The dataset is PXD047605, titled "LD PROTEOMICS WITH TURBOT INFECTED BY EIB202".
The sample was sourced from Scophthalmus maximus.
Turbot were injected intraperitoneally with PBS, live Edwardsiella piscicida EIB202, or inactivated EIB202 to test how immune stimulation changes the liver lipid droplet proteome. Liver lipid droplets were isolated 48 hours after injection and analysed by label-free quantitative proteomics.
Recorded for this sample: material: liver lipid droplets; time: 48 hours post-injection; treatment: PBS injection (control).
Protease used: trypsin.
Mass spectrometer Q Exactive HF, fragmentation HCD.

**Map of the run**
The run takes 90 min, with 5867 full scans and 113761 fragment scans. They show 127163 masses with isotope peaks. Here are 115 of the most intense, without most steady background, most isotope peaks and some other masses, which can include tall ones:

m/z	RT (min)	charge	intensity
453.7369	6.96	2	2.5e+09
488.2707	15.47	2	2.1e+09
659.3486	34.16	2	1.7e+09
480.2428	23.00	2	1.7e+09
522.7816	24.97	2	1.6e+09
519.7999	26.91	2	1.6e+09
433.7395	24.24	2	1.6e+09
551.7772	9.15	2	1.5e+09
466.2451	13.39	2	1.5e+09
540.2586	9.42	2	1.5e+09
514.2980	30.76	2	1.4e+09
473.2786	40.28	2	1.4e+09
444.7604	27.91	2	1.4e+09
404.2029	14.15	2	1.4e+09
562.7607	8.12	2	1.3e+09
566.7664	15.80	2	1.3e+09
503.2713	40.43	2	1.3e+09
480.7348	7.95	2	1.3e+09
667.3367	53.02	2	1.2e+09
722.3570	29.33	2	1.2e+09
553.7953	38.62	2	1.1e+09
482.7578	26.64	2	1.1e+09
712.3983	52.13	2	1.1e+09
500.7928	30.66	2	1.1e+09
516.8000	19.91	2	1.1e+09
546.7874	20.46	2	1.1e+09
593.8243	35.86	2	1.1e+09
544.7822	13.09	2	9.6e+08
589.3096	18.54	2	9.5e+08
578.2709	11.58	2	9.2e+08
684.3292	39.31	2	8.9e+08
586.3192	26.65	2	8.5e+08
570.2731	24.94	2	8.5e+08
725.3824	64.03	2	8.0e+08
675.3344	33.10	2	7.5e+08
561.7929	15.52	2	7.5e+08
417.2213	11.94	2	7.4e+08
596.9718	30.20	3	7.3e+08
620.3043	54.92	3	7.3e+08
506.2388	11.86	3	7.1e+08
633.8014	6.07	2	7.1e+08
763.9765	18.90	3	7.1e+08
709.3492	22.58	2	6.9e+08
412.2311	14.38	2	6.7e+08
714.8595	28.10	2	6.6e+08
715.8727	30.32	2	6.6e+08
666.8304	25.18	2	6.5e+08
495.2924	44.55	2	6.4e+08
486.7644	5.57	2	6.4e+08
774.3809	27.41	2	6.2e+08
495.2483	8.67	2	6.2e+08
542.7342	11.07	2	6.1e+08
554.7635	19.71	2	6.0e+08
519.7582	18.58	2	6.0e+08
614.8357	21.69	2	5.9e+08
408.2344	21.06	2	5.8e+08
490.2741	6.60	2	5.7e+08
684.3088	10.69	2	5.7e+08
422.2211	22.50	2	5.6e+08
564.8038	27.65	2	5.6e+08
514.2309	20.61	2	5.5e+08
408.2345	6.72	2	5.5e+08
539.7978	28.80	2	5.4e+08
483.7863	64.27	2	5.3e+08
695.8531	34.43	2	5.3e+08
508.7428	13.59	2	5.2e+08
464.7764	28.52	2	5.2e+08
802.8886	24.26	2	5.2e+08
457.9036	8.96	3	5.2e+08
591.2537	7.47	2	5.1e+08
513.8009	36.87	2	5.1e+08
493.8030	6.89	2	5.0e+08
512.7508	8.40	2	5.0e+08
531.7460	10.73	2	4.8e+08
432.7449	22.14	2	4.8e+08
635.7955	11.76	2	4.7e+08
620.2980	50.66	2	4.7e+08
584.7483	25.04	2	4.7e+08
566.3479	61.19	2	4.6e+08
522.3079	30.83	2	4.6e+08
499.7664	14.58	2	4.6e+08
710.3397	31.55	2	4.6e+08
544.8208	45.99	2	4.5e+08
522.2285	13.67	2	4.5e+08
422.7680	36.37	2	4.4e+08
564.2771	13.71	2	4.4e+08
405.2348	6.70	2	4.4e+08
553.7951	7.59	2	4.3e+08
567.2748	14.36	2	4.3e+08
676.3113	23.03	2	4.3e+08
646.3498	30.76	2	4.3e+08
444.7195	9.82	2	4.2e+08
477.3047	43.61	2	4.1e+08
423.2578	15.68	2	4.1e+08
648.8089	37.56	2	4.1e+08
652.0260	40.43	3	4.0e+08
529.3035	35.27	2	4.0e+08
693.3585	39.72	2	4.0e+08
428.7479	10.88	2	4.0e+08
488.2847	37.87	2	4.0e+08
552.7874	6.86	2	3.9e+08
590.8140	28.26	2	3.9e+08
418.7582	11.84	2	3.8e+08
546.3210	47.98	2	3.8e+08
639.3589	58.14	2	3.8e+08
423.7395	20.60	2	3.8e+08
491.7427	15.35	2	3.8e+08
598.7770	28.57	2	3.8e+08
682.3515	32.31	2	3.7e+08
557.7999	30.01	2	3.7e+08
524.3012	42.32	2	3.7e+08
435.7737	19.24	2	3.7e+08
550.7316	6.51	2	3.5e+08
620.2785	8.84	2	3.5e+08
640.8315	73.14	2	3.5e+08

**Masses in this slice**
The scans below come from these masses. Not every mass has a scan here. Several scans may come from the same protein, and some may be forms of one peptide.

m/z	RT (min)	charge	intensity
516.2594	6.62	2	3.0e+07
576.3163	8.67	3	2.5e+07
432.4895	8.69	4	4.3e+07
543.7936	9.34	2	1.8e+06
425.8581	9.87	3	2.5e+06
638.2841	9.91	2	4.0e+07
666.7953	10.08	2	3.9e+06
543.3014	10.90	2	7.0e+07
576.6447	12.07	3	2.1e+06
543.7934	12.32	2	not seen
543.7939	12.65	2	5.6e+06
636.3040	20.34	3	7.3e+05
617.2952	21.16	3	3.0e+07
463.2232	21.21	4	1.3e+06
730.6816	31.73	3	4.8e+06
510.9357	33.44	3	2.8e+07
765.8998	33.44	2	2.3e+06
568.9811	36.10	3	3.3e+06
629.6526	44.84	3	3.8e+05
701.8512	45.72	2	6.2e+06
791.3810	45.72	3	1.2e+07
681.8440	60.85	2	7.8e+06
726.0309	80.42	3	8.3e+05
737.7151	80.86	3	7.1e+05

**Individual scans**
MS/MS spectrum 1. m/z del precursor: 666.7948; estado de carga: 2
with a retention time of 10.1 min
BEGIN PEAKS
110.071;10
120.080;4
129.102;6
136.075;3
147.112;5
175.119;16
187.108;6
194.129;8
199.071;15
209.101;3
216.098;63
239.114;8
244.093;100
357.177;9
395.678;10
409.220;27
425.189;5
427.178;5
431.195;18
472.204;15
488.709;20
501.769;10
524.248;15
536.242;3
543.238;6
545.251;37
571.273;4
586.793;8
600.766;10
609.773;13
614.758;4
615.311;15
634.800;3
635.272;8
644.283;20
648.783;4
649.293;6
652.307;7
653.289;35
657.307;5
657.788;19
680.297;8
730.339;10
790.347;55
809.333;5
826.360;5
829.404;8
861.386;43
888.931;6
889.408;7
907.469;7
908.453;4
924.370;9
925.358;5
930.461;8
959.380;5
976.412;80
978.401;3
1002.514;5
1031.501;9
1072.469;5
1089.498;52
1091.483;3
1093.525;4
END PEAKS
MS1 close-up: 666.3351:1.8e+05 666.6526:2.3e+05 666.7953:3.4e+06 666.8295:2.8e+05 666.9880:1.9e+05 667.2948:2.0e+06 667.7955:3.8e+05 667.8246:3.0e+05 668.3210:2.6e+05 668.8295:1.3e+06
Fragment ions: {"b2": 244.093, "y8": 976.412, "a2": 216.098, "y6": 790.347, "y9": 1089.498, "y7": 861.386, "y9++": 545.251, "y5": 653.289, "y3": 409.220, "y8++": 488.709, "prec-H2O++": 657.788, "y7++": 431.195, "y1": 175.119, "b4": 472.204, "y4": 524.248, "y10++": 609.773, "H immonium": 110.071, "y10-H2O++": 600.766, "y6++": 395.678, "b8": 924.370, "b3": 357.177, "b6": 680.297, "a6": 652.307, "b5": 543.238, "y8-NH3": 959.380, "y9-NH3": 1072.469, "F immonium": 120.080, "internal-AH": 209.101, "y9-H2O++": 536.242}
Best hit: [+57.0215]-GEIDAHEDSFR (fairly confident)
Protein: Spectrin alpha chain, non-erythrocytic 1 (SPTAN1, A0A8D3ACM0)

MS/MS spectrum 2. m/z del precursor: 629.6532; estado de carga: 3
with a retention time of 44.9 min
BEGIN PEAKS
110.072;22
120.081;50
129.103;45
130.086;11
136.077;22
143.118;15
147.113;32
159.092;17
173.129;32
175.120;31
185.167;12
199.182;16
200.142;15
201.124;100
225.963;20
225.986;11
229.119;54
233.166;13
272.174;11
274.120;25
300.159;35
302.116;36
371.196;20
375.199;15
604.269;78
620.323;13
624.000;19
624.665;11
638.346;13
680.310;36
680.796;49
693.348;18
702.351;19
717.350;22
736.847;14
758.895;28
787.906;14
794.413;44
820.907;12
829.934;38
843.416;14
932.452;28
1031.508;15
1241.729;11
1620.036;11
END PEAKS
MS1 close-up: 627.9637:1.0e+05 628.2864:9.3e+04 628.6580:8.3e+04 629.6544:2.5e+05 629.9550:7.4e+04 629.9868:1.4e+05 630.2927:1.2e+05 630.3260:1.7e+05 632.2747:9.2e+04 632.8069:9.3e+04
Fragment ions: {"a2": 201.124, "y6": 604.269, "b2": 229.119, "y15++": 794.413, "y16++": 829.934, "b3": 300.159, "y1": 175.120, "y14++": 758.895, "y9": 932.452, "y7": 717.350, "b4": 371.196, "y13++": 702.351, "y13-H2O++": 693.348, "y3": 375.199, "y10": 1031.508, "y16-H2O++": 820.907}
Best hit: DLAALEDKVNTLGGDAER (confident)
Protein: Spectrin alpha chain, non-erythrocytic 1 (SPTAN1, A0A8D3ACM0)

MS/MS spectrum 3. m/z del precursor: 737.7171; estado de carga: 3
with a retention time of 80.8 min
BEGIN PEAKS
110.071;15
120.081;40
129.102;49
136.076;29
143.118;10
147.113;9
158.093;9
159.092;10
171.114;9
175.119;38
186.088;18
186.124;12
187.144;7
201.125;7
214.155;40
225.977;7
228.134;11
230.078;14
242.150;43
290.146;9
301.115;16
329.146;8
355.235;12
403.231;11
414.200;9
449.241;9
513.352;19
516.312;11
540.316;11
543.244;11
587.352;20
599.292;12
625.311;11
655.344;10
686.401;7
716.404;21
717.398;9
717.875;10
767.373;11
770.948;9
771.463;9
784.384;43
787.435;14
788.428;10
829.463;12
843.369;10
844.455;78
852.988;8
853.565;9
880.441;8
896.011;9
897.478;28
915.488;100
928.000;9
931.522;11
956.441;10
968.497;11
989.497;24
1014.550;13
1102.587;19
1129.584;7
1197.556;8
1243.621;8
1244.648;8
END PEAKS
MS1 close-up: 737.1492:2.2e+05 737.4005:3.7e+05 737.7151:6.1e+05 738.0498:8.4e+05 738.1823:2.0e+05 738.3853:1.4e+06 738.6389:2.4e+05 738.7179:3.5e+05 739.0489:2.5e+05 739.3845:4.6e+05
Fragment ions: {"y9": 915.488, "y8": 844.455, "b7": 784.384, "b2": 242.150, "a2": 214.155, "y1": 175.119, "b8": 897.478, "y6": 716.404, "y5": 587.352, "internal-NA": 186.088, "internal-NAD": 301.115, "y7": 787.435, "internal-ND": 230.078, "y10": 1014.550, "b3": 355.235, "b5": 540.316, "b9": 968.497, "internal-IN": 228.134, "y3": 403.231, "y4": 516.312, "internal-VA-CO": 143.118, "b6": 655.344, "y1-NH3": 158.093, "y9-H2O++": 449.241, "internal-VA": 171.114, "internal-INAD": 414.200, "y2": 290.146, "internal-NDV": 329.146, "b8-NH3": 880.441, "y12": 1243.621, "b11": 1197.556, "y11": 1129.584}
Best hit: [+57.0215]-ALINADELANDVAGAEALLDR (tentative)
Protein: Spectrin alpha chain, non-erythrocytic 1 (SPTAN1, A0A8D3ACM0), if the peptide is right

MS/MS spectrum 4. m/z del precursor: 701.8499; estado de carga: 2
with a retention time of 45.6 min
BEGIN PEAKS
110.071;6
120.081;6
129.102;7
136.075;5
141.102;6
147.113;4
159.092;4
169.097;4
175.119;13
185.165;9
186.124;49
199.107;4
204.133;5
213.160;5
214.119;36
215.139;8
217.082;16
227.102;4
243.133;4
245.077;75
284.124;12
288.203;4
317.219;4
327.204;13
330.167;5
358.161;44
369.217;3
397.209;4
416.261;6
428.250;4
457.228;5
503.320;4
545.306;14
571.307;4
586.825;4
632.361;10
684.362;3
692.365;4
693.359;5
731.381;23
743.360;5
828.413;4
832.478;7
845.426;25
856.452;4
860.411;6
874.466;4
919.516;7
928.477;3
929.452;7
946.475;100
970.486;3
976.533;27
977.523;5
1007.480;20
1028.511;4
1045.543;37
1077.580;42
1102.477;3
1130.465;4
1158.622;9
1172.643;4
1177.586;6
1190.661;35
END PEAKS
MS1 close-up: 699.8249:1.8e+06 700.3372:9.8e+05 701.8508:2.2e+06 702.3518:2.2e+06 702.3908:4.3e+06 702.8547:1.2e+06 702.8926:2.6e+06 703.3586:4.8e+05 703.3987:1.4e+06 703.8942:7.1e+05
Fragment ions: {"y7": 946.475, "b2": 245.077, "b3": 358.161, "y8": 1045.543, "y6": 845.426, "y5": 731.381, "a2": 217.082, "y4": 545.306, "y1": 175.119, "y9": 1158.622, "internal-LV-CO": 185.165, "internal-EL-CO": 215.139, "y7-NH3": 929.452, "y3": 416.261, "b4": 457.228, "a3": 330.167, "internal-LV": 213.160, "y8-NH3": 1028.511, "y2": 288.203, "y9-NH3++": 571.307, "internal-EL": 243.133, "W immonium": 159.092}
Best hit: DELVTNWEQIR (confident)
Protein: Spectrin alpha chain, non-erythrocytic 1 (SPTAN1, A0A8D3ACM0)
Probable co-eluting peptide: NVLTGSTVESVLGK/2 at m/z 702.39, with y1 147.113, y2 204.133, b2 214.119, y3 317.219, b3 327.204, b4 428.250, y5 503.320, y6 632.361, y8 832.478, y9 919.516, y10 976.533, y11 1077.580, y12 1190.661

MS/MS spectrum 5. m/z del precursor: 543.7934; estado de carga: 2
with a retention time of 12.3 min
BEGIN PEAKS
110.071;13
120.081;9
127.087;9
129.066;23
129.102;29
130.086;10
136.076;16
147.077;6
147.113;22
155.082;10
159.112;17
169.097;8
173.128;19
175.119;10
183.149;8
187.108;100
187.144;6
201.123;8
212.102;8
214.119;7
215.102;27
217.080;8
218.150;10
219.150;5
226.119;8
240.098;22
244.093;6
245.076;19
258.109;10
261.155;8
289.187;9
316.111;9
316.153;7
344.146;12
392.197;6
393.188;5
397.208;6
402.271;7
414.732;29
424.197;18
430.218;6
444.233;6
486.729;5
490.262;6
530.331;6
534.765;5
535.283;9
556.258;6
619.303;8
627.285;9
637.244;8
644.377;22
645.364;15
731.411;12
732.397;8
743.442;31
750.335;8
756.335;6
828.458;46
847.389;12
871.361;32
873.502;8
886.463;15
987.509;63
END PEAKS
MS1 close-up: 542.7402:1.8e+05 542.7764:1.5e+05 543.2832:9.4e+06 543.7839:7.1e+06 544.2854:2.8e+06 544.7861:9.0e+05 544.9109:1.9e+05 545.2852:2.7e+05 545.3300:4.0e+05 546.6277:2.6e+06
Fragment ions: {"a2": 187.108, "y9": 987.509, "y7": 743.442, "y1-H2O": 129.102, "b2": 215.102, "y6": 644.377, "y1": 147.113, "b3": 344.146, "y1-NH3": 130.086, "y2": 218.150, "y3": 289.187, "prec-NH3++": 535.283, "y2-NH3": 201.123, "a3": 316.153, "y4": 402.271, "y5": 530.331}
Best hit: VN[+0.9840]EVNQLAAK (confident)
Protein: Spectrin alpha chain, non-erythrocytic 1 (SPTAN1, A0A8D3ACM0)

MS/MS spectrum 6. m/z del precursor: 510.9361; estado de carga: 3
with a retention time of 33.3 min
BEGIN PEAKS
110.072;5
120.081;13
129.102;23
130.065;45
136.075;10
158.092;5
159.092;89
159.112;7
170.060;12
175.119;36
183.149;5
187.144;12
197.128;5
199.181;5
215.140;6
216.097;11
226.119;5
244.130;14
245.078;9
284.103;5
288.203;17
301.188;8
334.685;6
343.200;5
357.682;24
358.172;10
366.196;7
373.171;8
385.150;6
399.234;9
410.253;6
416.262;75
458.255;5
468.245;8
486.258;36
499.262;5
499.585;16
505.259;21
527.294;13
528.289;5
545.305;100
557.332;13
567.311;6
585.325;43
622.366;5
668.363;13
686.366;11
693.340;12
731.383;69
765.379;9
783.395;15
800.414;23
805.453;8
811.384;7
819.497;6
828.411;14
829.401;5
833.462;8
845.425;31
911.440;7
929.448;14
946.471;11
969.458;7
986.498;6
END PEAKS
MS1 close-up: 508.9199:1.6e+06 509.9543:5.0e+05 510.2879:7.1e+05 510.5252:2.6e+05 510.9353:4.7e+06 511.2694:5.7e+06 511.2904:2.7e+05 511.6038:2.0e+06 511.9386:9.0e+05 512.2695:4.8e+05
Relative to scan 4, this peptide measures about 128.10 Da heavier. The peaks in common include scan 4's y1, y2, y3, y4, y5, y6 and y7. Shifted by that mass: that scan's b2 to 373.171 (b3 here), b3 to 486.258 (b4 here), b4 to 585.325 (b5 here).
Fragment ions: {"y4": 545.305, "W immonium": 159.092, "y3": 416.262, "y5": 731.383, "b5": 585.325, "y1": 175.119, "b4": 486.258, "y6": 845.425, "y5-NH3++": 357.682, "b7": 800.414, "prec-NH3+++": 505.259, "y2": 288.203, "b7-NH3": 783.395, "y7-NH3": 929.448, "b2": 244.130, "y4-H2O": 527.294, "a5": 557.332, "b6-H2O": 668.363, "y11-NH3++": 693.340, "internal-TN": 216.097, "y7": 946.471, "b6": 686.366, "y3-NH3": 399.234, "internal-DE": 245.078, "b4-H2O": 468.245, "b3": 373.171, "y5++": 366.196, "b8-NH3": 969.458, "b8": 986.498, "b6-H2O++": 334.685, "b5-H2O": 567.311, "b2-H2O": 226.119, "y1-NH3": 158.092}
Best hit: KDELVTNWEQIR (confident)
Protein: Spectrin alpha chain, non-erythrocytic 1 (SPTAN1, A0A8D3ACM0)

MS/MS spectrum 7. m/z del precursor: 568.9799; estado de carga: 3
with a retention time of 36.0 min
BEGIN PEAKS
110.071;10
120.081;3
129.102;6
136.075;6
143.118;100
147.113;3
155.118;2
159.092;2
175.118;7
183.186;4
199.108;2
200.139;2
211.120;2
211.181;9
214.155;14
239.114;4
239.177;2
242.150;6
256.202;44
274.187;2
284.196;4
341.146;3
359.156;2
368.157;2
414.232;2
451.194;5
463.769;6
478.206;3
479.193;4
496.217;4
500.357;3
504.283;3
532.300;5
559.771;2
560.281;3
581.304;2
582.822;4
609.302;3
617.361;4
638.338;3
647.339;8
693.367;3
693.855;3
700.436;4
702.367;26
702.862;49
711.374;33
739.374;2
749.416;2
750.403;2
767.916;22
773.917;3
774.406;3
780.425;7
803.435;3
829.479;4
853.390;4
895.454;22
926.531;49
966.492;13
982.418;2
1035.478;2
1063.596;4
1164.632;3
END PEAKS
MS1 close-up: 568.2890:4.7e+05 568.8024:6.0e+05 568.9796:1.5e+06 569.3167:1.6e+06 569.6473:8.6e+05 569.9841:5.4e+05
Fragment ions: {"a1": 143.118, "y8": 926.531, "y12-NH3++": 702.862, "a2": 256.202, "y12++": 711.374, "y12-H2O++": 702.367, "y13++": 767.916, "internal-IQ-CO": 214.155, "H immonium": 110.071, "y11++": 647.339, "y1": 175.118, "y8++": 463.769, "internal-IQ": 242.150, "y9++": 532.300, "b2": 284.196, "y6": 700.436, "internal-TH": 239.114, "y7": 829.479, "y9": 1063.596, "y10++": 582.822, "internal-QETH": 496.217, "y4": 500.357, "y10": 1164.632, "y11-H2O++": 638.338, "internal-QET-H2O": 341.146, "y2": 274.187, "internal-TH-CO": 211.120, "internal-ETH": 368.157, "internal-QET": 359.156}
Best hit: [+57.0215]-LIQETHPEAELIVR (fairly confident)
Protein: Spectrin alpha chain, non-erythrocytic 1 (SPTAN1, A0A8D3ACM0)

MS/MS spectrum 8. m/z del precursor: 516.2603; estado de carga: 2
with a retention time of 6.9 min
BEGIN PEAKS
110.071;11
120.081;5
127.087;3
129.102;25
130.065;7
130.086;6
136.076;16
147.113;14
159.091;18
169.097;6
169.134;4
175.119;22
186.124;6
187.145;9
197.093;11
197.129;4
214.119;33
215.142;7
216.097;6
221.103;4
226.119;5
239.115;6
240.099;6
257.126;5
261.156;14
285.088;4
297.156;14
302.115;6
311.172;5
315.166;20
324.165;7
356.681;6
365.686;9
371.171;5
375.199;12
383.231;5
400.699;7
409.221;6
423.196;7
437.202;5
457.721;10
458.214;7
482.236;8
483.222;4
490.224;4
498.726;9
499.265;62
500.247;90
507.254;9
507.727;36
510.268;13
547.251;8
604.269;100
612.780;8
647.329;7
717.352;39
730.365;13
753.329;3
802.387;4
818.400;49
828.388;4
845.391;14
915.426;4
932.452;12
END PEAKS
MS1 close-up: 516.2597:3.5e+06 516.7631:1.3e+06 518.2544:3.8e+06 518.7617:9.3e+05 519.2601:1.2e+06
Relative to scan 2, this peptide measures about 855.43 Da lighter. The peaks in common include that scan's y1, y3, y6, y7 and y9.
Fragment ions: {"y6": 604.269, "y8": 818.400, "y7": 717.352, "b2": 214.119, "y1": 175.119, "b3": 315.166, "b3-H2O": 297.156, "y9": 932.452, "y3": 375.199, "b2-NH3": 197.093, "y9-H2O++": 457.721, "prec-H2O++": 507.254, "y5": 547.251, "y9-NH3++": 458.214, "y8-H2O++": 400.699, "internal-NT": 216.097, "a2": 186.124, "y4": 490.224}
Best hit: VNTLGGDAER (confident)
Protein: Spectrin alpha chain, non-erythrocytic 1 (SPTAN1, A0A8D3ACM0)

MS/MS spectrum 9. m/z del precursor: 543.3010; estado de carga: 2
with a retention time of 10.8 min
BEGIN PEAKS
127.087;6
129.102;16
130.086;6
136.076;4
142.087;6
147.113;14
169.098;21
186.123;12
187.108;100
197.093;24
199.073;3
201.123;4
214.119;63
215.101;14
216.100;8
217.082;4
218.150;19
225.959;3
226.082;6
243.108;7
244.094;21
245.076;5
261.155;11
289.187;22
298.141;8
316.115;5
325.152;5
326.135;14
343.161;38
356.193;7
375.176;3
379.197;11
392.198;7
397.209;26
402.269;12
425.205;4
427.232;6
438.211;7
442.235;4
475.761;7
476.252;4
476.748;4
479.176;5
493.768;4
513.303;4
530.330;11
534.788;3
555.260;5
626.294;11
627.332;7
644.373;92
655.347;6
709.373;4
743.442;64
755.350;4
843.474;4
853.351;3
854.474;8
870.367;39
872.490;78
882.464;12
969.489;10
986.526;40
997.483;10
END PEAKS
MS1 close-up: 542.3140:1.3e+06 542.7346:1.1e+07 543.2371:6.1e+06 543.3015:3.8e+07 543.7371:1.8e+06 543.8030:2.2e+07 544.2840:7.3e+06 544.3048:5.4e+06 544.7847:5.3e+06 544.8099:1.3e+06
Relative to scan 5, this peptide measures about 0.98 Da lighter. Recurring here: that scan's y1, y2, y3, y4, y5, y6 and y7. Moved by the same mass: scan 5's b2 to 214.119, b3 to 343.161, y9 to 986.526.
Fragment ions: {"y6": 644.373, "y8": 872.490, "y7": 743.442, "b2": 214.119, "y9": 986.526, "b3": 343.161, "b2-NH3": 197.093, "y3": 289.187, "internal-NE": 244.094, "y2": 218.150, "y1-H2O": 129.102, "y1": 147.113, "b3-NH3": 326.135, "y4": 402.269, "a2": 186.123, "y5": 530.330, "internal-NE-CO": 216.100, "y8-H2O": 854.474, "internal-NQ": 243.108, "internal-NQL": 356.193, "internal-NQLA": 427.232, "internal-NE-H2O": 226.082, "y1-NH3": 130.086, "b3-H2O": 325.152, "b4-NH3": 425.205, "y5-NH3": 513.303, "y9++": 493.768, "y2-NH3": 201.123, "b4": 442.235, "prec-NH3++": 534.788}
Best hit: VNEVNQLAAK (confident)
Protein: Spectrin alpha chain, non-erythrocytic 1 (SPTAN1, A0A8D3ACM0)
Probable co-eluting peptide: DVDEAYMNK/2 at m/z 542.73, with b2 215.101, y2 261.155, y3 392.198, y4 555.260, y5 626.294, y7 870.367

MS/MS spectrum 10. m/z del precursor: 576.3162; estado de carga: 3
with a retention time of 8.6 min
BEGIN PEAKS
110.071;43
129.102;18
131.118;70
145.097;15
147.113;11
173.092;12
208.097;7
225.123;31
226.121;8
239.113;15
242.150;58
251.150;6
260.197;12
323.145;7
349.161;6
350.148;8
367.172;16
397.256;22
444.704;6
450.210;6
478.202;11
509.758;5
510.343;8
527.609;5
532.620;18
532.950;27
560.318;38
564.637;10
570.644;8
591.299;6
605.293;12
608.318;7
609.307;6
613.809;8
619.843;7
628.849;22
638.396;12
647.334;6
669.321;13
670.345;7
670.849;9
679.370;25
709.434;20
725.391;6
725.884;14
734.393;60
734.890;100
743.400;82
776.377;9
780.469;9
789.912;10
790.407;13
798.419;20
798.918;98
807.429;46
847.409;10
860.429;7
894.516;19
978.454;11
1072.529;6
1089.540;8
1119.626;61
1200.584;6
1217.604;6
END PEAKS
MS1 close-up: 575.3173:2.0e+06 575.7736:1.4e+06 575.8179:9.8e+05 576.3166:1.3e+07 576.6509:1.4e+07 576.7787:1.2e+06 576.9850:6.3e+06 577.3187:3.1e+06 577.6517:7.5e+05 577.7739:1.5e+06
Fragment ions: {"y13-NH3++": 734.890, "y14-NH3++": 798.918, "y13++": 743.400, "y10": 1119.626, "y13-H2O++": 734.393, "b2": 242.150, "y14++": 807.429, "H immonium": 110.071, "y10++": 560.318, "b2-NH3": 225.123, "y12++": 679.370, "y11++": 628.849, "y3": 397.256, "y14-H2O++": 798.419, "y6": 709.434, "y8": 894.516, "y1-H2O": 129.102, "internal-QTH": 367.172, "internal-TH": 239.113, "y5": 638.396, "y2": 260.197, "y1": 147.113, "y7": 780.469, "y12-NH3++": 670.849, "prec-NH3+++": 570.644, "b10": 1089.540, "internal-PQ": 226.121, "y4": 510.343, "b5": 608.318, "internal-QTH-H2O": 349.161, "b11++": 609.307, "b10-NH3": 1072.529, "internal-IH": 251.150, "b11-NH3": 1200.584, "b11": 1217.604, "b9++": 509.758}
Best hit: LQQTHPQNAAQIHLK (confident)
Protein: Spectrin alpha chain, non-erythrocytic 1 (SPTAN1, A0A8D3ACM0)

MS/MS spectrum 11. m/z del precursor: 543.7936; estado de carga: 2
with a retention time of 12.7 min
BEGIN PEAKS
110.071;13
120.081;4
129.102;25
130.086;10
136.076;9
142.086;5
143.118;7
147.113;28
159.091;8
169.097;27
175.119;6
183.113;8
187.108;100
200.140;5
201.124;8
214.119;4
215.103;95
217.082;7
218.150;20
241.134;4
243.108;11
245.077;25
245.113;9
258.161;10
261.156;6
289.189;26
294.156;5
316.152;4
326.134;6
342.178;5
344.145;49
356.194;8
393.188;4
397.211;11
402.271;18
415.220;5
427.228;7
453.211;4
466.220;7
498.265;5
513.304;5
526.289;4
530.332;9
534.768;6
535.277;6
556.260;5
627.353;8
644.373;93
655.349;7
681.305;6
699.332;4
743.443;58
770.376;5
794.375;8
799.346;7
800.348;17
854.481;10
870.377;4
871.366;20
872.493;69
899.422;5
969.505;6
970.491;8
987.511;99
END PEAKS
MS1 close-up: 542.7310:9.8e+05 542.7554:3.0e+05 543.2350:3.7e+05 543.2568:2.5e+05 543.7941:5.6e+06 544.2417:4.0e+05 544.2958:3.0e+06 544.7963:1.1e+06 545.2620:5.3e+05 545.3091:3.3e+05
Same precursor as scan 5 and at about the same time. Shared peaks include scan 5's y1, y2, y3, y4, y5, y6, y7 and y9.
Fragment ions: {"a2": 187.108, "y9": 987.511, "b2": 215.103, "y6": 644.373, "y8": 872.493, "y7": 743.443, "b3": 344.145, "y1": 147.113, "y3": 289.189, "internal-N[+0.9840]E": 245.077, "y1-H2O": 129.102, "y2": 218.150, "y4": 402.271, "internal-NQ": 243.108, "y1-NH3": 130.086, "y8-H2O": 854.481, "y5": 530.332, "y6-NH3": 627.353, "y2-NH3": 201.124, "y9-NH3": 970.491, "internal-NQL": 356.194, "internal-NQLA": 427.228, "internal-N[+0.9840]E-CO": 217.082, "y9-H2O": 969.505, "b3-H2O": 326.134, "prec-NH3++": 535.277, "y5-NH3": 513.304, "internal-VNQ": 342.178, "y2-H2O": 200.140, "internal-VN": 214.119, "a3": 316.152}
Best hit: VN[+0.9840]EVNQLAAK (confident)
Protein: Spectrin alpha chain, non-erythrocytic 1 (SPTAN1, A0A8D3ACM0)

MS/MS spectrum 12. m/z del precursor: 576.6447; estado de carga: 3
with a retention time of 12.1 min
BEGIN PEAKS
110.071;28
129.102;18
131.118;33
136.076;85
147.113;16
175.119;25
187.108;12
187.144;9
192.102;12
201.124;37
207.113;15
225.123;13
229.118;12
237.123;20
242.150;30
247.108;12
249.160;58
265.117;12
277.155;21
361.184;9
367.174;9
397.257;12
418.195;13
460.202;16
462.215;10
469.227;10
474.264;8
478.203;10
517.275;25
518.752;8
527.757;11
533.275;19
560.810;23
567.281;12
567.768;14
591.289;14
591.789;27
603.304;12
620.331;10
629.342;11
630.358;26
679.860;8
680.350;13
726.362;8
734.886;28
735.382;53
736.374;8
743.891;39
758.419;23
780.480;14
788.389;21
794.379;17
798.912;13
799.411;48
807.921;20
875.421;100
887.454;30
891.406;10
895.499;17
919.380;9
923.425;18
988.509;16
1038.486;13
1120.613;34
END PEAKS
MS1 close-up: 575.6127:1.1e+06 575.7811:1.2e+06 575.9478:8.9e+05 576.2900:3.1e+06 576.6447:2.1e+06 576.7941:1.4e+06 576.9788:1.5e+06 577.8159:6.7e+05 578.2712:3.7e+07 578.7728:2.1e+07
Relative to scan 10, the neutral mass is about 0.99 Da heavier. Recurring here: scan 10's b2, y1, y3 and y7. Moved by the same mass, divided by the ion's charge: scan 10's y8 to 895.499, y10 to 1120.613, y10++ to 560.810, y11++ to 629.342, y12++ to 679.860.
Fragment ions: {"y13-NH3++": 735.382, "y14-NH3++": 799.411, "y13++": 743.891, "y10": 1120.613, "b2": 242.150, "y13-H2O++": 734.886, "H immonium": 110.071, "y10++": 560.810, "y14++": 807.921, "y1-H2O": 129.102, "y8": 895.499, "y1": 147.113, "b5-NH3": 591.289, "y7": 780.480, "b2-NH3": 225.123, "y14-H2O++": 798.912, "y3": 397.257, "y11++": 629.342, "internal-HPQN[+0.9840]": 478.203, "internal-QTH": 367.174, "b13-NH3++": 726.362, "y12++": 679.860}
Best hit: LQQTHPQN[+0.9840]AAQIHLK (confident)
Protein: Spectrin alpha chain, non-erythrocytic 1 (SPTAN1, A0A8D3ACM0)

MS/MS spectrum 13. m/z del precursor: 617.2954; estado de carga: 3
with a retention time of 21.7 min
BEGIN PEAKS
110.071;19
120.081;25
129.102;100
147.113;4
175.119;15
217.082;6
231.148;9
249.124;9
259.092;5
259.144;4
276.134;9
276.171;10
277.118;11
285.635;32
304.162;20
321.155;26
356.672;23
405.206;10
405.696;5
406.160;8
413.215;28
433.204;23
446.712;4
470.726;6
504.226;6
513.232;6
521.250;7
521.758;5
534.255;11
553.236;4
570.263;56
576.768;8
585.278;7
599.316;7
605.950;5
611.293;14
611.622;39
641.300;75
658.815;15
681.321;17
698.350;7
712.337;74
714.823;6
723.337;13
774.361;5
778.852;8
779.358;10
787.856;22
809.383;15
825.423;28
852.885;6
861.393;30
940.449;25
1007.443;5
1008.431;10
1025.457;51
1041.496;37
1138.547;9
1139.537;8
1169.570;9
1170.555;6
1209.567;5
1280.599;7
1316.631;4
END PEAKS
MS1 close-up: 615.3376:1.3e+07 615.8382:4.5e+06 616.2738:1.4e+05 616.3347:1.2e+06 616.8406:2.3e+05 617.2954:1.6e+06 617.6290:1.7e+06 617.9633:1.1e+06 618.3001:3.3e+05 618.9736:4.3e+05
Fragment ions: {"y5": 641.300, "y6": 712.337, "y4": 570.263, "b8": 1025.457, "prec-NH3+++": 611.622, "y9": 1041.496, "y4++": 285.635, "y14++": 861.393, "y7": 825.423, "y7++": 413.215, "y5++": 321.155, "y8": 940.449, "F immonium": 120.081, "y6++": 356.672, "y3": 433.204, "y13++": 787.856, "y2": 304.162, "H immonium": 110.071, "b5": 681.321, "b6": 809.383, "y11++": 658.815, "y1": 175.119, "prec-H2O+++": 611.293, "y12++": 723.337, "b4": 534.255, "y4-NH3++": 277.118, "b8-NH3": 1008.431, "y13-H2O++ isotope": 779.358, "b2": 276.171, "b9": 1138.547, "internal-FQ": 276.134, "y10-NH3++": 576.768, "internal-FEE": 406.160, "y13-H2O++": 778.852, "y10++": 585.278, "y9++": 521.250, "b8++": 513.232, "y14-NH3++": 852.885, "internal-TD": 217.082, "b8-H2O++": 504.226, "y8++": 470.726, "y12-NH3++": 714.823, "b10": 1209.567, "internal-EE": 259.092, "b8-H2O": 1007.443, "y11": 1316.631, "b7-H2O++": 446.712, "b2-NH3": 259.144, "y4-NH3": 553.236}
Best hit: KFEEFQTDLAAHEER (confident)
Protein: Spectrin alpha chain, non-erythrocytic 1 (SPTAN1, A0A8D3ACM0)

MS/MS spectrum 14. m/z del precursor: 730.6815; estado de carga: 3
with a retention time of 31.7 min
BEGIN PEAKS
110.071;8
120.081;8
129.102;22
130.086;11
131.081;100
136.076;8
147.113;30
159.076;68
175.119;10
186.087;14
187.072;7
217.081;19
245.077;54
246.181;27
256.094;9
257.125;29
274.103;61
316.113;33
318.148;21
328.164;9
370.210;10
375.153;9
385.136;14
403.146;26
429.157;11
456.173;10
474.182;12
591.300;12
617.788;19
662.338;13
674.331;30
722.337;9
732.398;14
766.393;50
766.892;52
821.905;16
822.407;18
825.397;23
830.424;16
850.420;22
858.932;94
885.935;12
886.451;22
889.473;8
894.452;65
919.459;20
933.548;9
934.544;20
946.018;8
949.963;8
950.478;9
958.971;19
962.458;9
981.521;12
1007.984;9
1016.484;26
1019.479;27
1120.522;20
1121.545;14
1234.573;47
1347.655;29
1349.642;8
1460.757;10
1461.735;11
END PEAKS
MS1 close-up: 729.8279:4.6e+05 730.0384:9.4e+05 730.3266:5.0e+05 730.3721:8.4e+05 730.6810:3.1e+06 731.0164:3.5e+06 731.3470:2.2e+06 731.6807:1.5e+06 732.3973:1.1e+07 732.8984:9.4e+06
Fragment ions: {"a2": 131.081, "y16++": 858.932, "b2": 159.076, "y17++": 894.452, "b3": 274.103, "internal-DE": 245.077, "y14++ isotope": 766.892, "y14++": 766.393, "y11": 1234.573, "internal-ADE": 316.113, "y12++": 674.331, "y1": 147.113, "y12": 1347.655, "internal-AGQ": 257.125, "y9": 1019.479, "y2": 246.181, "b4": 403.146, "y19++": 1016.484, "y7": 825.397, "y16-NH3++": 850.420, "y1-H2O": 129.102, "y10": 1120.522, "internal-SE": 217.081, "y11++": 617.788, "y18++": 958.971, "y15-NH3++ isotope": 822.407, "y15-NH3++": 821.905, "y15++": 830.424, "internal-GQ": 186.087, "b4-H2O": 385.136, "y6": 662.338, "y5": 591.300, "b5": 474.182, "y17-NH3++": 885.935, "y1-NH3": 130.086, "b5-H2O": 456.173, "internal-GQAL": 370.210, "internal-AGQA": 328.164, "a4": 375.153, "y8": 962.458, "b3-H2O": 256.094, "H immonium": 110.071, "y18-H2O++": 949.963, "Y immonium": 136.076, "internal-AD": 187.072}
Best hit: SADEAGQALLNTGHYASEEVK (confident)
Protein: Spectrin alpha chain, non-erythrocytic 1 (SPTAN1, A0A8D3ACM0)

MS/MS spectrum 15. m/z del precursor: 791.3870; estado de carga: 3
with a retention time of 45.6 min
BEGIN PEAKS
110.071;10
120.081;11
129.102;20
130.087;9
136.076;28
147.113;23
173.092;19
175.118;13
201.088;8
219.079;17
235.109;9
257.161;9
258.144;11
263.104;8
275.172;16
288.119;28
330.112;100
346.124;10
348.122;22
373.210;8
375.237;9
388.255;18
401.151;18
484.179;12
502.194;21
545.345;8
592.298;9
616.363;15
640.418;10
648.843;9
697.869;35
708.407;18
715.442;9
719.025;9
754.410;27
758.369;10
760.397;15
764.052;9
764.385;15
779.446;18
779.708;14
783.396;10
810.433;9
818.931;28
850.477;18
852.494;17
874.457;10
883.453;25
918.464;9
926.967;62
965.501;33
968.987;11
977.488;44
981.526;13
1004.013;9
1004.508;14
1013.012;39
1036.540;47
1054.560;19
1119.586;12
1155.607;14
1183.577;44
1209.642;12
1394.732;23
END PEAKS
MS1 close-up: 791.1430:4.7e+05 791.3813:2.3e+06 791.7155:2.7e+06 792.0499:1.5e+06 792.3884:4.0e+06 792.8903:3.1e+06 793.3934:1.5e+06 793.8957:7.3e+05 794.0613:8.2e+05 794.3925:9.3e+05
Fragment ions: {"b3-H2O": 330.112, "y16++": 926.967, "y17++": 977.488, "y18++": 1013.012, "y12++": 697.869, "y14++": 818.931, "y13++": 754.410, "y15++": 883.453, "y1": 147.113, "y12": 1394.732, "b3": 348.122, "b5-H2O": 502.194, "y1-H2O": 129.102, "a2": 173.092, "b4-H2O": 401.151, "y3": 388.255, "y7": 852.494, "internal-AM[+15.9949]": 219.079, "y2": 275.172, "y5": 616.363, "y18-NH3++": 1004.508, "y10": 1209.642, "y2-NH3": 258.144, "y17-NH3++": 968.987, "internal-SEE": 346.124, "H immonium": 110.071, "y18-H2O++": 1004.013, "y16-NH3++": 918.464, "y6": 715.442, "y1-NH3": 130.087, "y2-H2O": 257.161, "b2": 201.088}
Best hit: EAM[+15.9949]ATSEELGQDLEHVEVLQK (fairly confident)
Protein: Spectrin alpha chain, non-erythrocytic 1 (SPTAN1, A0A8D3ACM0)

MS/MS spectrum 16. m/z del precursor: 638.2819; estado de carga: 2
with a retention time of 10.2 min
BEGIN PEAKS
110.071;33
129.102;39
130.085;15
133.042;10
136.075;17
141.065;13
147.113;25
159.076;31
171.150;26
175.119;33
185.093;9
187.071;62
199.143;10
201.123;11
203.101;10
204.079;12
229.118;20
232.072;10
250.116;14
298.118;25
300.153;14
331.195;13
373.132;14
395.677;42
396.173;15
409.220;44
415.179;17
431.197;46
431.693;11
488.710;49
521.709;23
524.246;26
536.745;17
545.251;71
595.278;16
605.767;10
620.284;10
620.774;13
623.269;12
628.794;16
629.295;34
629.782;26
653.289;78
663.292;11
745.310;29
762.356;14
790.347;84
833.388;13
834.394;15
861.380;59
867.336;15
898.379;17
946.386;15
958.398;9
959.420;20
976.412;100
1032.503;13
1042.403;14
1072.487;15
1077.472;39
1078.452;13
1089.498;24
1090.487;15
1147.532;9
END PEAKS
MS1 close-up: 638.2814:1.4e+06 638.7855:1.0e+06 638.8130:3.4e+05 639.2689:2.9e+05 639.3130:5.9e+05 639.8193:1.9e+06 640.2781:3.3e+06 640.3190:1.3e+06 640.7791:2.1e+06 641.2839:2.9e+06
Compared with scan 1, the neutral mass is about 57.03 Da lighter. Shared peaks include that scan's y6, y6++, y7, y7++, y8, y8++, y9 and y9++. Shifted by that mass: scan 1's b2 to 187.071, b3 to 300.153, b4 to 415.179.
Fragment ions: {"y8": 976.412, "y6": 790.347, "y5": 653.289, "y9++": 545.251, "b2": 187.071, "y7": 861.380, "y8++": 488.710, "y7++": 431.197, "y3": 409.220, "y6++": 395.677, "y1": 175.119, "H immonium": 110.071, "a2": 159.076, "y4": 524.246, "y9": 1089.498, "internal-ID": 229.118, "b4": 415.179, "b3": 300.153, "internal-ID-CO": 201.123, "y8-H2O": 958.398}
Best hit: GEIDAHEDSFR (confident)
Protein: Spectrin alpha chain, non-erythrocytic 1 (SPTAN1, A0A8D3ACM0)

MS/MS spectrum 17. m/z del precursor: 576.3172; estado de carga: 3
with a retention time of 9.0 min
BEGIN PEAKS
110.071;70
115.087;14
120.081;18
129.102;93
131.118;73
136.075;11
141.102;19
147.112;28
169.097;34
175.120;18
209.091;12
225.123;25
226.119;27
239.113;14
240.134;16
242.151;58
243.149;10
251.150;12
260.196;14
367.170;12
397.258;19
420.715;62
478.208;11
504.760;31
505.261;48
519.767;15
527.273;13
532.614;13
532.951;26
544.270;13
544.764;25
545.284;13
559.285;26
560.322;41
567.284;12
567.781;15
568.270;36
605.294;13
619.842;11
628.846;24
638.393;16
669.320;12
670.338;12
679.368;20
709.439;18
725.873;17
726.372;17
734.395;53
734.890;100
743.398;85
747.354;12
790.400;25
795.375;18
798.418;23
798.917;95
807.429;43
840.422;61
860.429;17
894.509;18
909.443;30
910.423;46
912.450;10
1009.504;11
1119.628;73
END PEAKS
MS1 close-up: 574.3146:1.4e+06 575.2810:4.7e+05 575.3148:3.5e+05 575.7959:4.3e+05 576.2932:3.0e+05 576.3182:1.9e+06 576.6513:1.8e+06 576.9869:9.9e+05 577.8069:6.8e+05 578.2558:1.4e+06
Same precursor as scan 10 and at about the same time. Shared peaks include that scan's y6, y8, y10, y10++, y11++, y12++, y13++ and y14++.
Fragment ions: {"y13-NH3++": 734.890, "y14-NH3++": 798.917, "y1-H2O": 129.102, "y13++": 743.398, "y10": 1119.628, "H immonium": 110.071, "b2": 242.151, "y13-H2O++": 734.395, "y14++": 807.429, "y10++": 560.322, "y1": 147.112, "internal-PQ": 226.119, "b2-NH3": 225.123, "y11++": 628.846, "y14-H2O++": 798.418, "y12++": 679.368, "y3": 397.258, "y8": 894.509, "y6": 709.439, "b13-NH3++": 725.873, "b13-NH3++ isotope": 726.372, "y5": 638.393, "internal-TH": 239.113, "y2": 260.196, "b10++": 545.284, "internal-QTH": 367.170, "internal-IH": 251.150}
Best hit: LQQTHPQNAAQIHLK (confident)
Protein: Spectrin alpha chain, non-erythrocytic 1 (SPTAN1, A0A8D3ACM0)

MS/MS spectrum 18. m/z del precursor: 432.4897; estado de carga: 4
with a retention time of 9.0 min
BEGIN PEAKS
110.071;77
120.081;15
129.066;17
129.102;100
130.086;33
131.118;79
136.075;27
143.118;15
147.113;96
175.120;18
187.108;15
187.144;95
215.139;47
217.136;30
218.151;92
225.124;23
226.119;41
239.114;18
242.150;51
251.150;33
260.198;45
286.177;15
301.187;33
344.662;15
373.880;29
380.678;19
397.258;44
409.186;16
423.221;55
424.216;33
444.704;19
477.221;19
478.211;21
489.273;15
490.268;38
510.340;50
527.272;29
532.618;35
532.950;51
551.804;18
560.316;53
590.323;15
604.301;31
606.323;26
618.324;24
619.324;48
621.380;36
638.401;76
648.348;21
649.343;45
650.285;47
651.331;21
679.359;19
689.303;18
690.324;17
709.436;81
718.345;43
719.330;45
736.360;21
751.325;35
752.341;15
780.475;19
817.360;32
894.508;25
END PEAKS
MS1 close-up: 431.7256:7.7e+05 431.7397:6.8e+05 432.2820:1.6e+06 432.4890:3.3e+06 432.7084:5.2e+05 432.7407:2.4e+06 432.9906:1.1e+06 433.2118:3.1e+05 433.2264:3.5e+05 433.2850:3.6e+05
The same neutral mass as scan 17, at another charge and at about the same time. The peaks in common include that scan's b2, y1, y2, y3, y5, y6, y8 and y10++.
Fragment ions: {"y1-H2O": 129.102, "y1": 147.113, "y6": 709.436, "H immonium": 110.071, "y5": 638.401, "y10++": 560.316, "b2": 242.150, "y4": 510.340, "y2": 260.198, "y3": 397.258, "y5-NH3": 621.380, "y1-NH3": 130.086, "y10+++": 373.880, "y8": 894.508, "b2-NH3": 225.124, "y7": 780.475, "internal-HPQN": 477.221, "y10-NH3++": 551.804}
Best hit: LQQTHPQNAAQIHLK (confident)
Protein: Spectrin alpha chain, non-erythrocytic 1 (SPTAN1, A0A8D3ACM0)

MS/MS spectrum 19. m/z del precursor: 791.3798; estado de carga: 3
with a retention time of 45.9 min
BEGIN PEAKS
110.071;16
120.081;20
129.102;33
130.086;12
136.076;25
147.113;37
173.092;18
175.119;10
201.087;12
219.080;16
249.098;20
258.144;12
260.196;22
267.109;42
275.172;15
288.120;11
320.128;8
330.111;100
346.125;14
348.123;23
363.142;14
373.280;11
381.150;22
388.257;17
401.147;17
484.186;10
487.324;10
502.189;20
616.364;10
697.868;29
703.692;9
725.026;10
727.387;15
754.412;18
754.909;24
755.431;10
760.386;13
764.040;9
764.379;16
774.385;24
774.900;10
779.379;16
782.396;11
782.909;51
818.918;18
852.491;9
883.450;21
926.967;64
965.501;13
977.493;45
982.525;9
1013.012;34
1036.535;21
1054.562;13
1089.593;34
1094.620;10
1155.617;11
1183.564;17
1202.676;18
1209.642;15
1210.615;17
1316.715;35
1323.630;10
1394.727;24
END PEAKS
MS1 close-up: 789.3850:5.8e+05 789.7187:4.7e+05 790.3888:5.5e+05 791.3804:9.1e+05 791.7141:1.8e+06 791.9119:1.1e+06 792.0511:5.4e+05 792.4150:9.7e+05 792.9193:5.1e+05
Same precursor as scan 15 and at about the same time. The peaks in common include scan 15's y10, y12, y12++, y13++, y15++, y16++, y17++ and y18++.
Fragment ions: {"b3-H2O": 330.111, "y16++": 926.967, "y17++": 977.493, "y1": 147.113, "y18++": 1013.012, "y1-H2O": 129.102, "y12++": 697.868, "y12": 1394.727, "y13++ isotope": 754.909, "b3": 348.123, "y15++": 883.450, "y13++": 754.412, "a2": 173.092, "y3": 388.257, "b4-H2O": 401.147, "internal-AM[+15.9949]": 219.080, "H immonium": 110.071, "y2": 275.172, "y10": 1209.642, "internal-SEE": 346.125, "y2-NH3": 258.144, "y1-NH3": 130.086, "b2": 201.087, "y9": 1094.620, "y5": 616.364, "y4": 487.324, "y7": 852.491, "a3": 320.128}
Best hit: EAM[+15.9949]ATSEELGQDLEHVEVLQK (confident)
Protein: Spectrin alpha chain, non-erythrocytic 1 (SPTAN1, A0A8D3ACM0)
Probable co-eluting peptide: EHNLSNDTWLIIK/2 at m/z 791.92, with y2 260.196, b2 267.109, y3 373.280, b3 381.150, y9 1089.593, y10 1202.676, y11 1316.715, b11 1323.630

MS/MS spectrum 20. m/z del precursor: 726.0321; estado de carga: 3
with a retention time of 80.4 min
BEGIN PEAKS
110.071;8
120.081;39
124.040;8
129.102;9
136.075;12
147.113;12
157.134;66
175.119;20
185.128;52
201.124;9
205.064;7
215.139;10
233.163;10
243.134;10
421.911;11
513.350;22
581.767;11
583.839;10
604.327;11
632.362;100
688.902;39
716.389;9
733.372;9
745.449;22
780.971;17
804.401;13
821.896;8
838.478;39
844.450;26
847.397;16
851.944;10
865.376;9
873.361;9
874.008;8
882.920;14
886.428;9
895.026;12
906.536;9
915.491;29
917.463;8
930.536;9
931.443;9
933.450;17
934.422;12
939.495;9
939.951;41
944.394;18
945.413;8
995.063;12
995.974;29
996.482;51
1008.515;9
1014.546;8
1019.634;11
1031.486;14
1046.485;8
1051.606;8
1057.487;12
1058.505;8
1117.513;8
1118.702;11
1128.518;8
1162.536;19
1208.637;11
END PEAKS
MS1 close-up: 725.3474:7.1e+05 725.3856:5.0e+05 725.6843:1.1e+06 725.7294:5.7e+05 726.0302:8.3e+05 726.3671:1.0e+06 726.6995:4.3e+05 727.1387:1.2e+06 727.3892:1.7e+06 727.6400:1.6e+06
Fragment ions: {"a2": 157.134, "b2": 185.128, "y19++": 996.482, "y18++": 939.951, "y9": 915.491, "y8": 844.450, "y1": 175.119, "b11": 1162.536, "y16++": 847.397, "y17++": 882.920, "y18-NH3++": 931.443, "b10-NH3": 1008.515, "y6": 716.389, "y10": 1014.546}
Best hit: ALINADELANDVAGAEALLDR, carrying a sodium ion in place of a proton (+21.982 Da) at an undetermined site (tentative)
Protein: Spectrin alpha chain, non-erythrocytic 1 (SPTAN1, A0A8D3ACM0), if the peptide is right

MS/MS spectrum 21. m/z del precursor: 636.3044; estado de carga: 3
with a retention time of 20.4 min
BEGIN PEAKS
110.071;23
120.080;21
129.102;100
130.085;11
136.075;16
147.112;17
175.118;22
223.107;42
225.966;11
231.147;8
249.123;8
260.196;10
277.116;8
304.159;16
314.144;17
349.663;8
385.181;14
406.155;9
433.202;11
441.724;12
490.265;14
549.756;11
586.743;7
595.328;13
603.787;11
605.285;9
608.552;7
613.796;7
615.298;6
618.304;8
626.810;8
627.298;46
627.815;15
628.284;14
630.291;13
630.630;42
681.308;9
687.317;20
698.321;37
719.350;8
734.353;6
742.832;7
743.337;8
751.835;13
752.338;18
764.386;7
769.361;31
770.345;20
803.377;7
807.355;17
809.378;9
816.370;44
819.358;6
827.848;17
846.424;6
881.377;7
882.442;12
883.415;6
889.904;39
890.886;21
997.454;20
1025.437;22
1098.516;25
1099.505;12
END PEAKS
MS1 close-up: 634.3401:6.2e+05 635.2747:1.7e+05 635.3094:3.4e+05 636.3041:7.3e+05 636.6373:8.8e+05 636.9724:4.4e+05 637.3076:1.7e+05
Relative to scan 13, this peptide measures about 57.03 Da heavier. Shared peaks include that scan's b6, b8, y1, y2 and y3. Shifted by that mass, divided by the ion's charge: scan 13's y4++ to 314.144, y5 to 698.321, y5++ to 349.663, y6 to 769.361, y6++ to 385.181.
Fragment ions: {"y13++": 816.370, "prec-NH3+++": 630.630, "y14++": 889.904, "y5": 698.321, "y6": 769.361, "y9": 1098.516, "H immonium": 110.071, "y1": 175.118, "b8": 1025.437, "F immonium": 120.080, "y8": 997.454, "y11++": 687.317, "y6-NH3": 752.338, "y4++": 314.144, "y13-H2O++": 807.355, "y2": 304.159, "y6++": 385.181, "prec-H2O+++": 630.291, "y12++": 751.835, "y7": 882.442, "y7++": 441.724, "y3": 433.202, "y9++": 549.756, "b10++": 605.285, "b6": 809.378, "y5-NH3": 681.308, "y5++": 349.663, "internal-FE": 277.116, "y12-NH3++": 743.337, "internal-FE-CO": 249.123, "y10++": 613.796, "y12-H2O++": 742.832, "y14-NH3++": 881.377}
Best hit: KFEEFQTDLAAH[+57.0215]EER (fairly confident)
Protein: Spectrin alpha chain, non-erythrocytic 1 (SPTAN1, A0A8D3ACM0)

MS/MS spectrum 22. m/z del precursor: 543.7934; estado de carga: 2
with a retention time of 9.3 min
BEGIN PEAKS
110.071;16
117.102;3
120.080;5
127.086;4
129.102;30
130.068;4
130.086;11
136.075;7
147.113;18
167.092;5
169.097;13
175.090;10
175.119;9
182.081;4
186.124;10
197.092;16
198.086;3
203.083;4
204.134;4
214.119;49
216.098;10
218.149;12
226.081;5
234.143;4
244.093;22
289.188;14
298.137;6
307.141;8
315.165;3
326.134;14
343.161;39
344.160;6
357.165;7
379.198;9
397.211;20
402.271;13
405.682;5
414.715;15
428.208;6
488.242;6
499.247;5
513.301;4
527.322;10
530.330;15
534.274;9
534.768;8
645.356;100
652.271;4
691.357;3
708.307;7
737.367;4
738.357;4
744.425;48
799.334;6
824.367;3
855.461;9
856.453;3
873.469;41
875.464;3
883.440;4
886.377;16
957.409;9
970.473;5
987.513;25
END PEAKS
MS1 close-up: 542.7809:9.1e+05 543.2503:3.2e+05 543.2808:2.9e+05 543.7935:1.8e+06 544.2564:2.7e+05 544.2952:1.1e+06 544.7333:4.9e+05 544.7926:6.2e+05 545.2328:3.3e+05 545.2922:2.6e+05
The same precursor as scan 5, but 3 min earlier. A modification may sit on another residue here, which would move the fragments between the two sites. The peaks in common include that scan's y1, y2, y3, y4, y5 and y9.
Fragment ions: {"y6": 645.356, "b2": 214.119, "y7": 744.425, "y8": 873.469, "b3": 343.161, "y1-H2O": 129.102, "y9": 987.513, "internal-NE": 244.093, "y1": 147.113, "b2-NH3": 197.092, "y5": 530.330, "b3-NH3": 326.134, "y3": 289.188, "y4": 402.271, "y2": 218.149, "y1-NH3": 130.086, "internal-NE-CO": 216.098, "a2": 186.124, "y8-H2O": 855.461, "internal-NE-H2O": 226.081, "y5-NH3": 513.301, "a3": 315.165}
Best hit: VNEVN[+0.9840]QLAAK (confident)
Protein: Spectrin alpha chain, non-erythrocytic 1 (SPTAN1, A0A8D3ACM0)

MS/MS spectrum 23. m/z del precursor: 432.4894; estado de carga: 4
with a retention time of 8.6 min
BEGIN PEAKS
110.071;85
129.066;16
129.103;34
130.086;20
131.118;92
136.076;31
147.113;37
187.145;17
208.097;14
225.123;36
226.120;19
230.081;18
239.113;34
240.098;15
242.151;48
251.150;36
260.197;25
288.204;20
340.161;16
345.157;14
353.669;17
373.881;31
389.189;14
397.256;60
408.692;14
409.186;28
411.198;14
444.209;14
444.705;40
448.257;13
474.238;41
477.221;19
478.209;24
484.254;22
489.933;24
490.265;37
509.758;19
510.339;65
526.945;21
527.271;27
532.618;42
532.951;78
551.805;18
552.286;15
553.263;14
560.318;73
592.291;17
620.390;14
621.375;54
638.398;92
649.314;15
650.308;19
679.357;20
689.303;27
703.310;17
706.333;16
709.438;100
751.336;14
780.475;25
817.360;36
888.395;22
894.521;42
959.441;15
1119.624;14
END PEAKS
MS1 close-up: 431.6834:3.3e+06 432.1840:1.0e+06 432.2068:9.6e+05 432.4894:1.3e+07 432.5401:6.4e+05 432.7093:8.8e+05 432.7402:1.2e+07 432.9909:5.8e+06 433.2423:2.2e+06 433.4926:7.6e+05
Same precursor as scan 18 and at about the same time. The peaks in common include scan 18's y3, y4, y5, y6, y7, y8, y10++ and y10+++.
Fragment ions: {"y6": 709.438, "y5": 638.398, "H immonium": 110.071, "y10++": 560.318, "y4": 510.339, "y3": 397.256, "y5-NH3": 621.375, "b2": 242.151, "y8": 894.521, "b8++": 474.238, "y1": 147.113, "internal-IH": 251.150, "b2-NH3": 225.123, "internal-TH": 239.113, "y1-H2O": 129.103, "y10+++": 373.881, "y2": 260.197, "y7": 780.475, "y1-NH3": 130.086, "b9++": 509.758, "internal-PQ": 226.120, "internal-HPQN": 477.221, "y10-NH3++": 551.805, "internal-PQN": 340.161, "y10": 1119.624, "internal-PQNA": 411.198}
Best hit: LQQTHPQNAAQIHLK (confident)
Protein: Spectrin alpha chain, non-erythrocytic 1 (SPTAN1, A0A8D3ACM0)

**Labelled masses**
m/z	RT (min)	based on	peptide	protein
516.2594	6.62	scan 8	VNTLGGDAER	SPTAN1
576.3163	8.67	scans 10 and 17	LQQTHPQNAAQIHLK	SPTAN1
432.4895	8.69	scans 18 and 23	LQQTHPQNAAQIHLK	SPTAN1
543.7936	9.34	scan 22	VNEVN[+0.9840]QLAAK	SPTAN1
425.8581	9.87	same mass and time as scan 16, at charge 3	GEIDAHEDSFR	SPTAN1
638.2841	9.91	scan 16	GEIDAHEDSFR	SPTAN1
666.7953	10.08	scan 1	[+57.0215]-GEIDAHEDSFR	SPTAN1
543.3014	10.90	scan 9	VNEVNQLAAK	SPTAN1
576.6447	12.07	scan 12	LQQTHPQN[+0.9840]AAQIHLK	SPTAN1
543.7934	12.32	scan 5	VN[+0.9840]EVNQLAAK	SPTAN1
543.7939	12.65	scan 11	VN[+0.9840]EVNQLAAK	SPTAN1
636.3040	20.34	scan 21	KFEEFQTDLAAH[+57.0215]EER	SPTAN1
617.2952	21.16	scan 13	KFEEFQTDLAAHEER	SPTAN1
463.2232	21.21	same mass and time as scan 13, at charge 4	KFEEFQTDLAAHEER	SPTAN1
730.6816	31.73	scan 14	SADEAGQALLNTGHYASEEVK	SPTAN1
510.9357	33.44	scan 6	KDELVTNWEQIR	SPTAN1
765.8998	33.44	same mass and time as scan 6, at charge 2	KDELVTNWEQIR	SPTAN1
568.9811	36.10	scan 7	[+57.0215]-LIQETHPEAELIVR	SPTAN1
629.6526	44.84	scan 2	DLAALEDKVNTLGGDAER	SPTAN1
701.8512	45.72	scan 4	DELVTNWEQIR	SPTAN1
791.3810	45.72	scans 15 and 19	EAM[+15.9949]ATSEELGQDLEHVEVLQK	SPTAN1
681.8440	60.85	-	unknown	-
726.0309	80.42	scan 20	ALINADELANDVAGAEALLDR, carrying a sodium ion in place of a proton (+21.982 Da) at an undetermined site (only a guess)	SPTAN1, if the peptide is right
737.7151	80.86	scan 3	[+57.0215]-ALINADELANDVAGAEALLDR (uncertain)	SPTAN1, if the peptide is right

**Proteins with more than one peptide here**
- Scans 1, 2, 4, 5, 6, 7, 8, 9, 10, 11, 12, 13, 14, 15, 16, 17, 18, 19, 21, 22 and 23: 11 peptides of Spectrin alpha chain, non-erythrocytic 1 (SPTAN1, A0A8D3ACM0). These scans cover residues 211-270, 345-389 and 450-481 of its 2502 residues. Scans 3 and 20 may belong here too.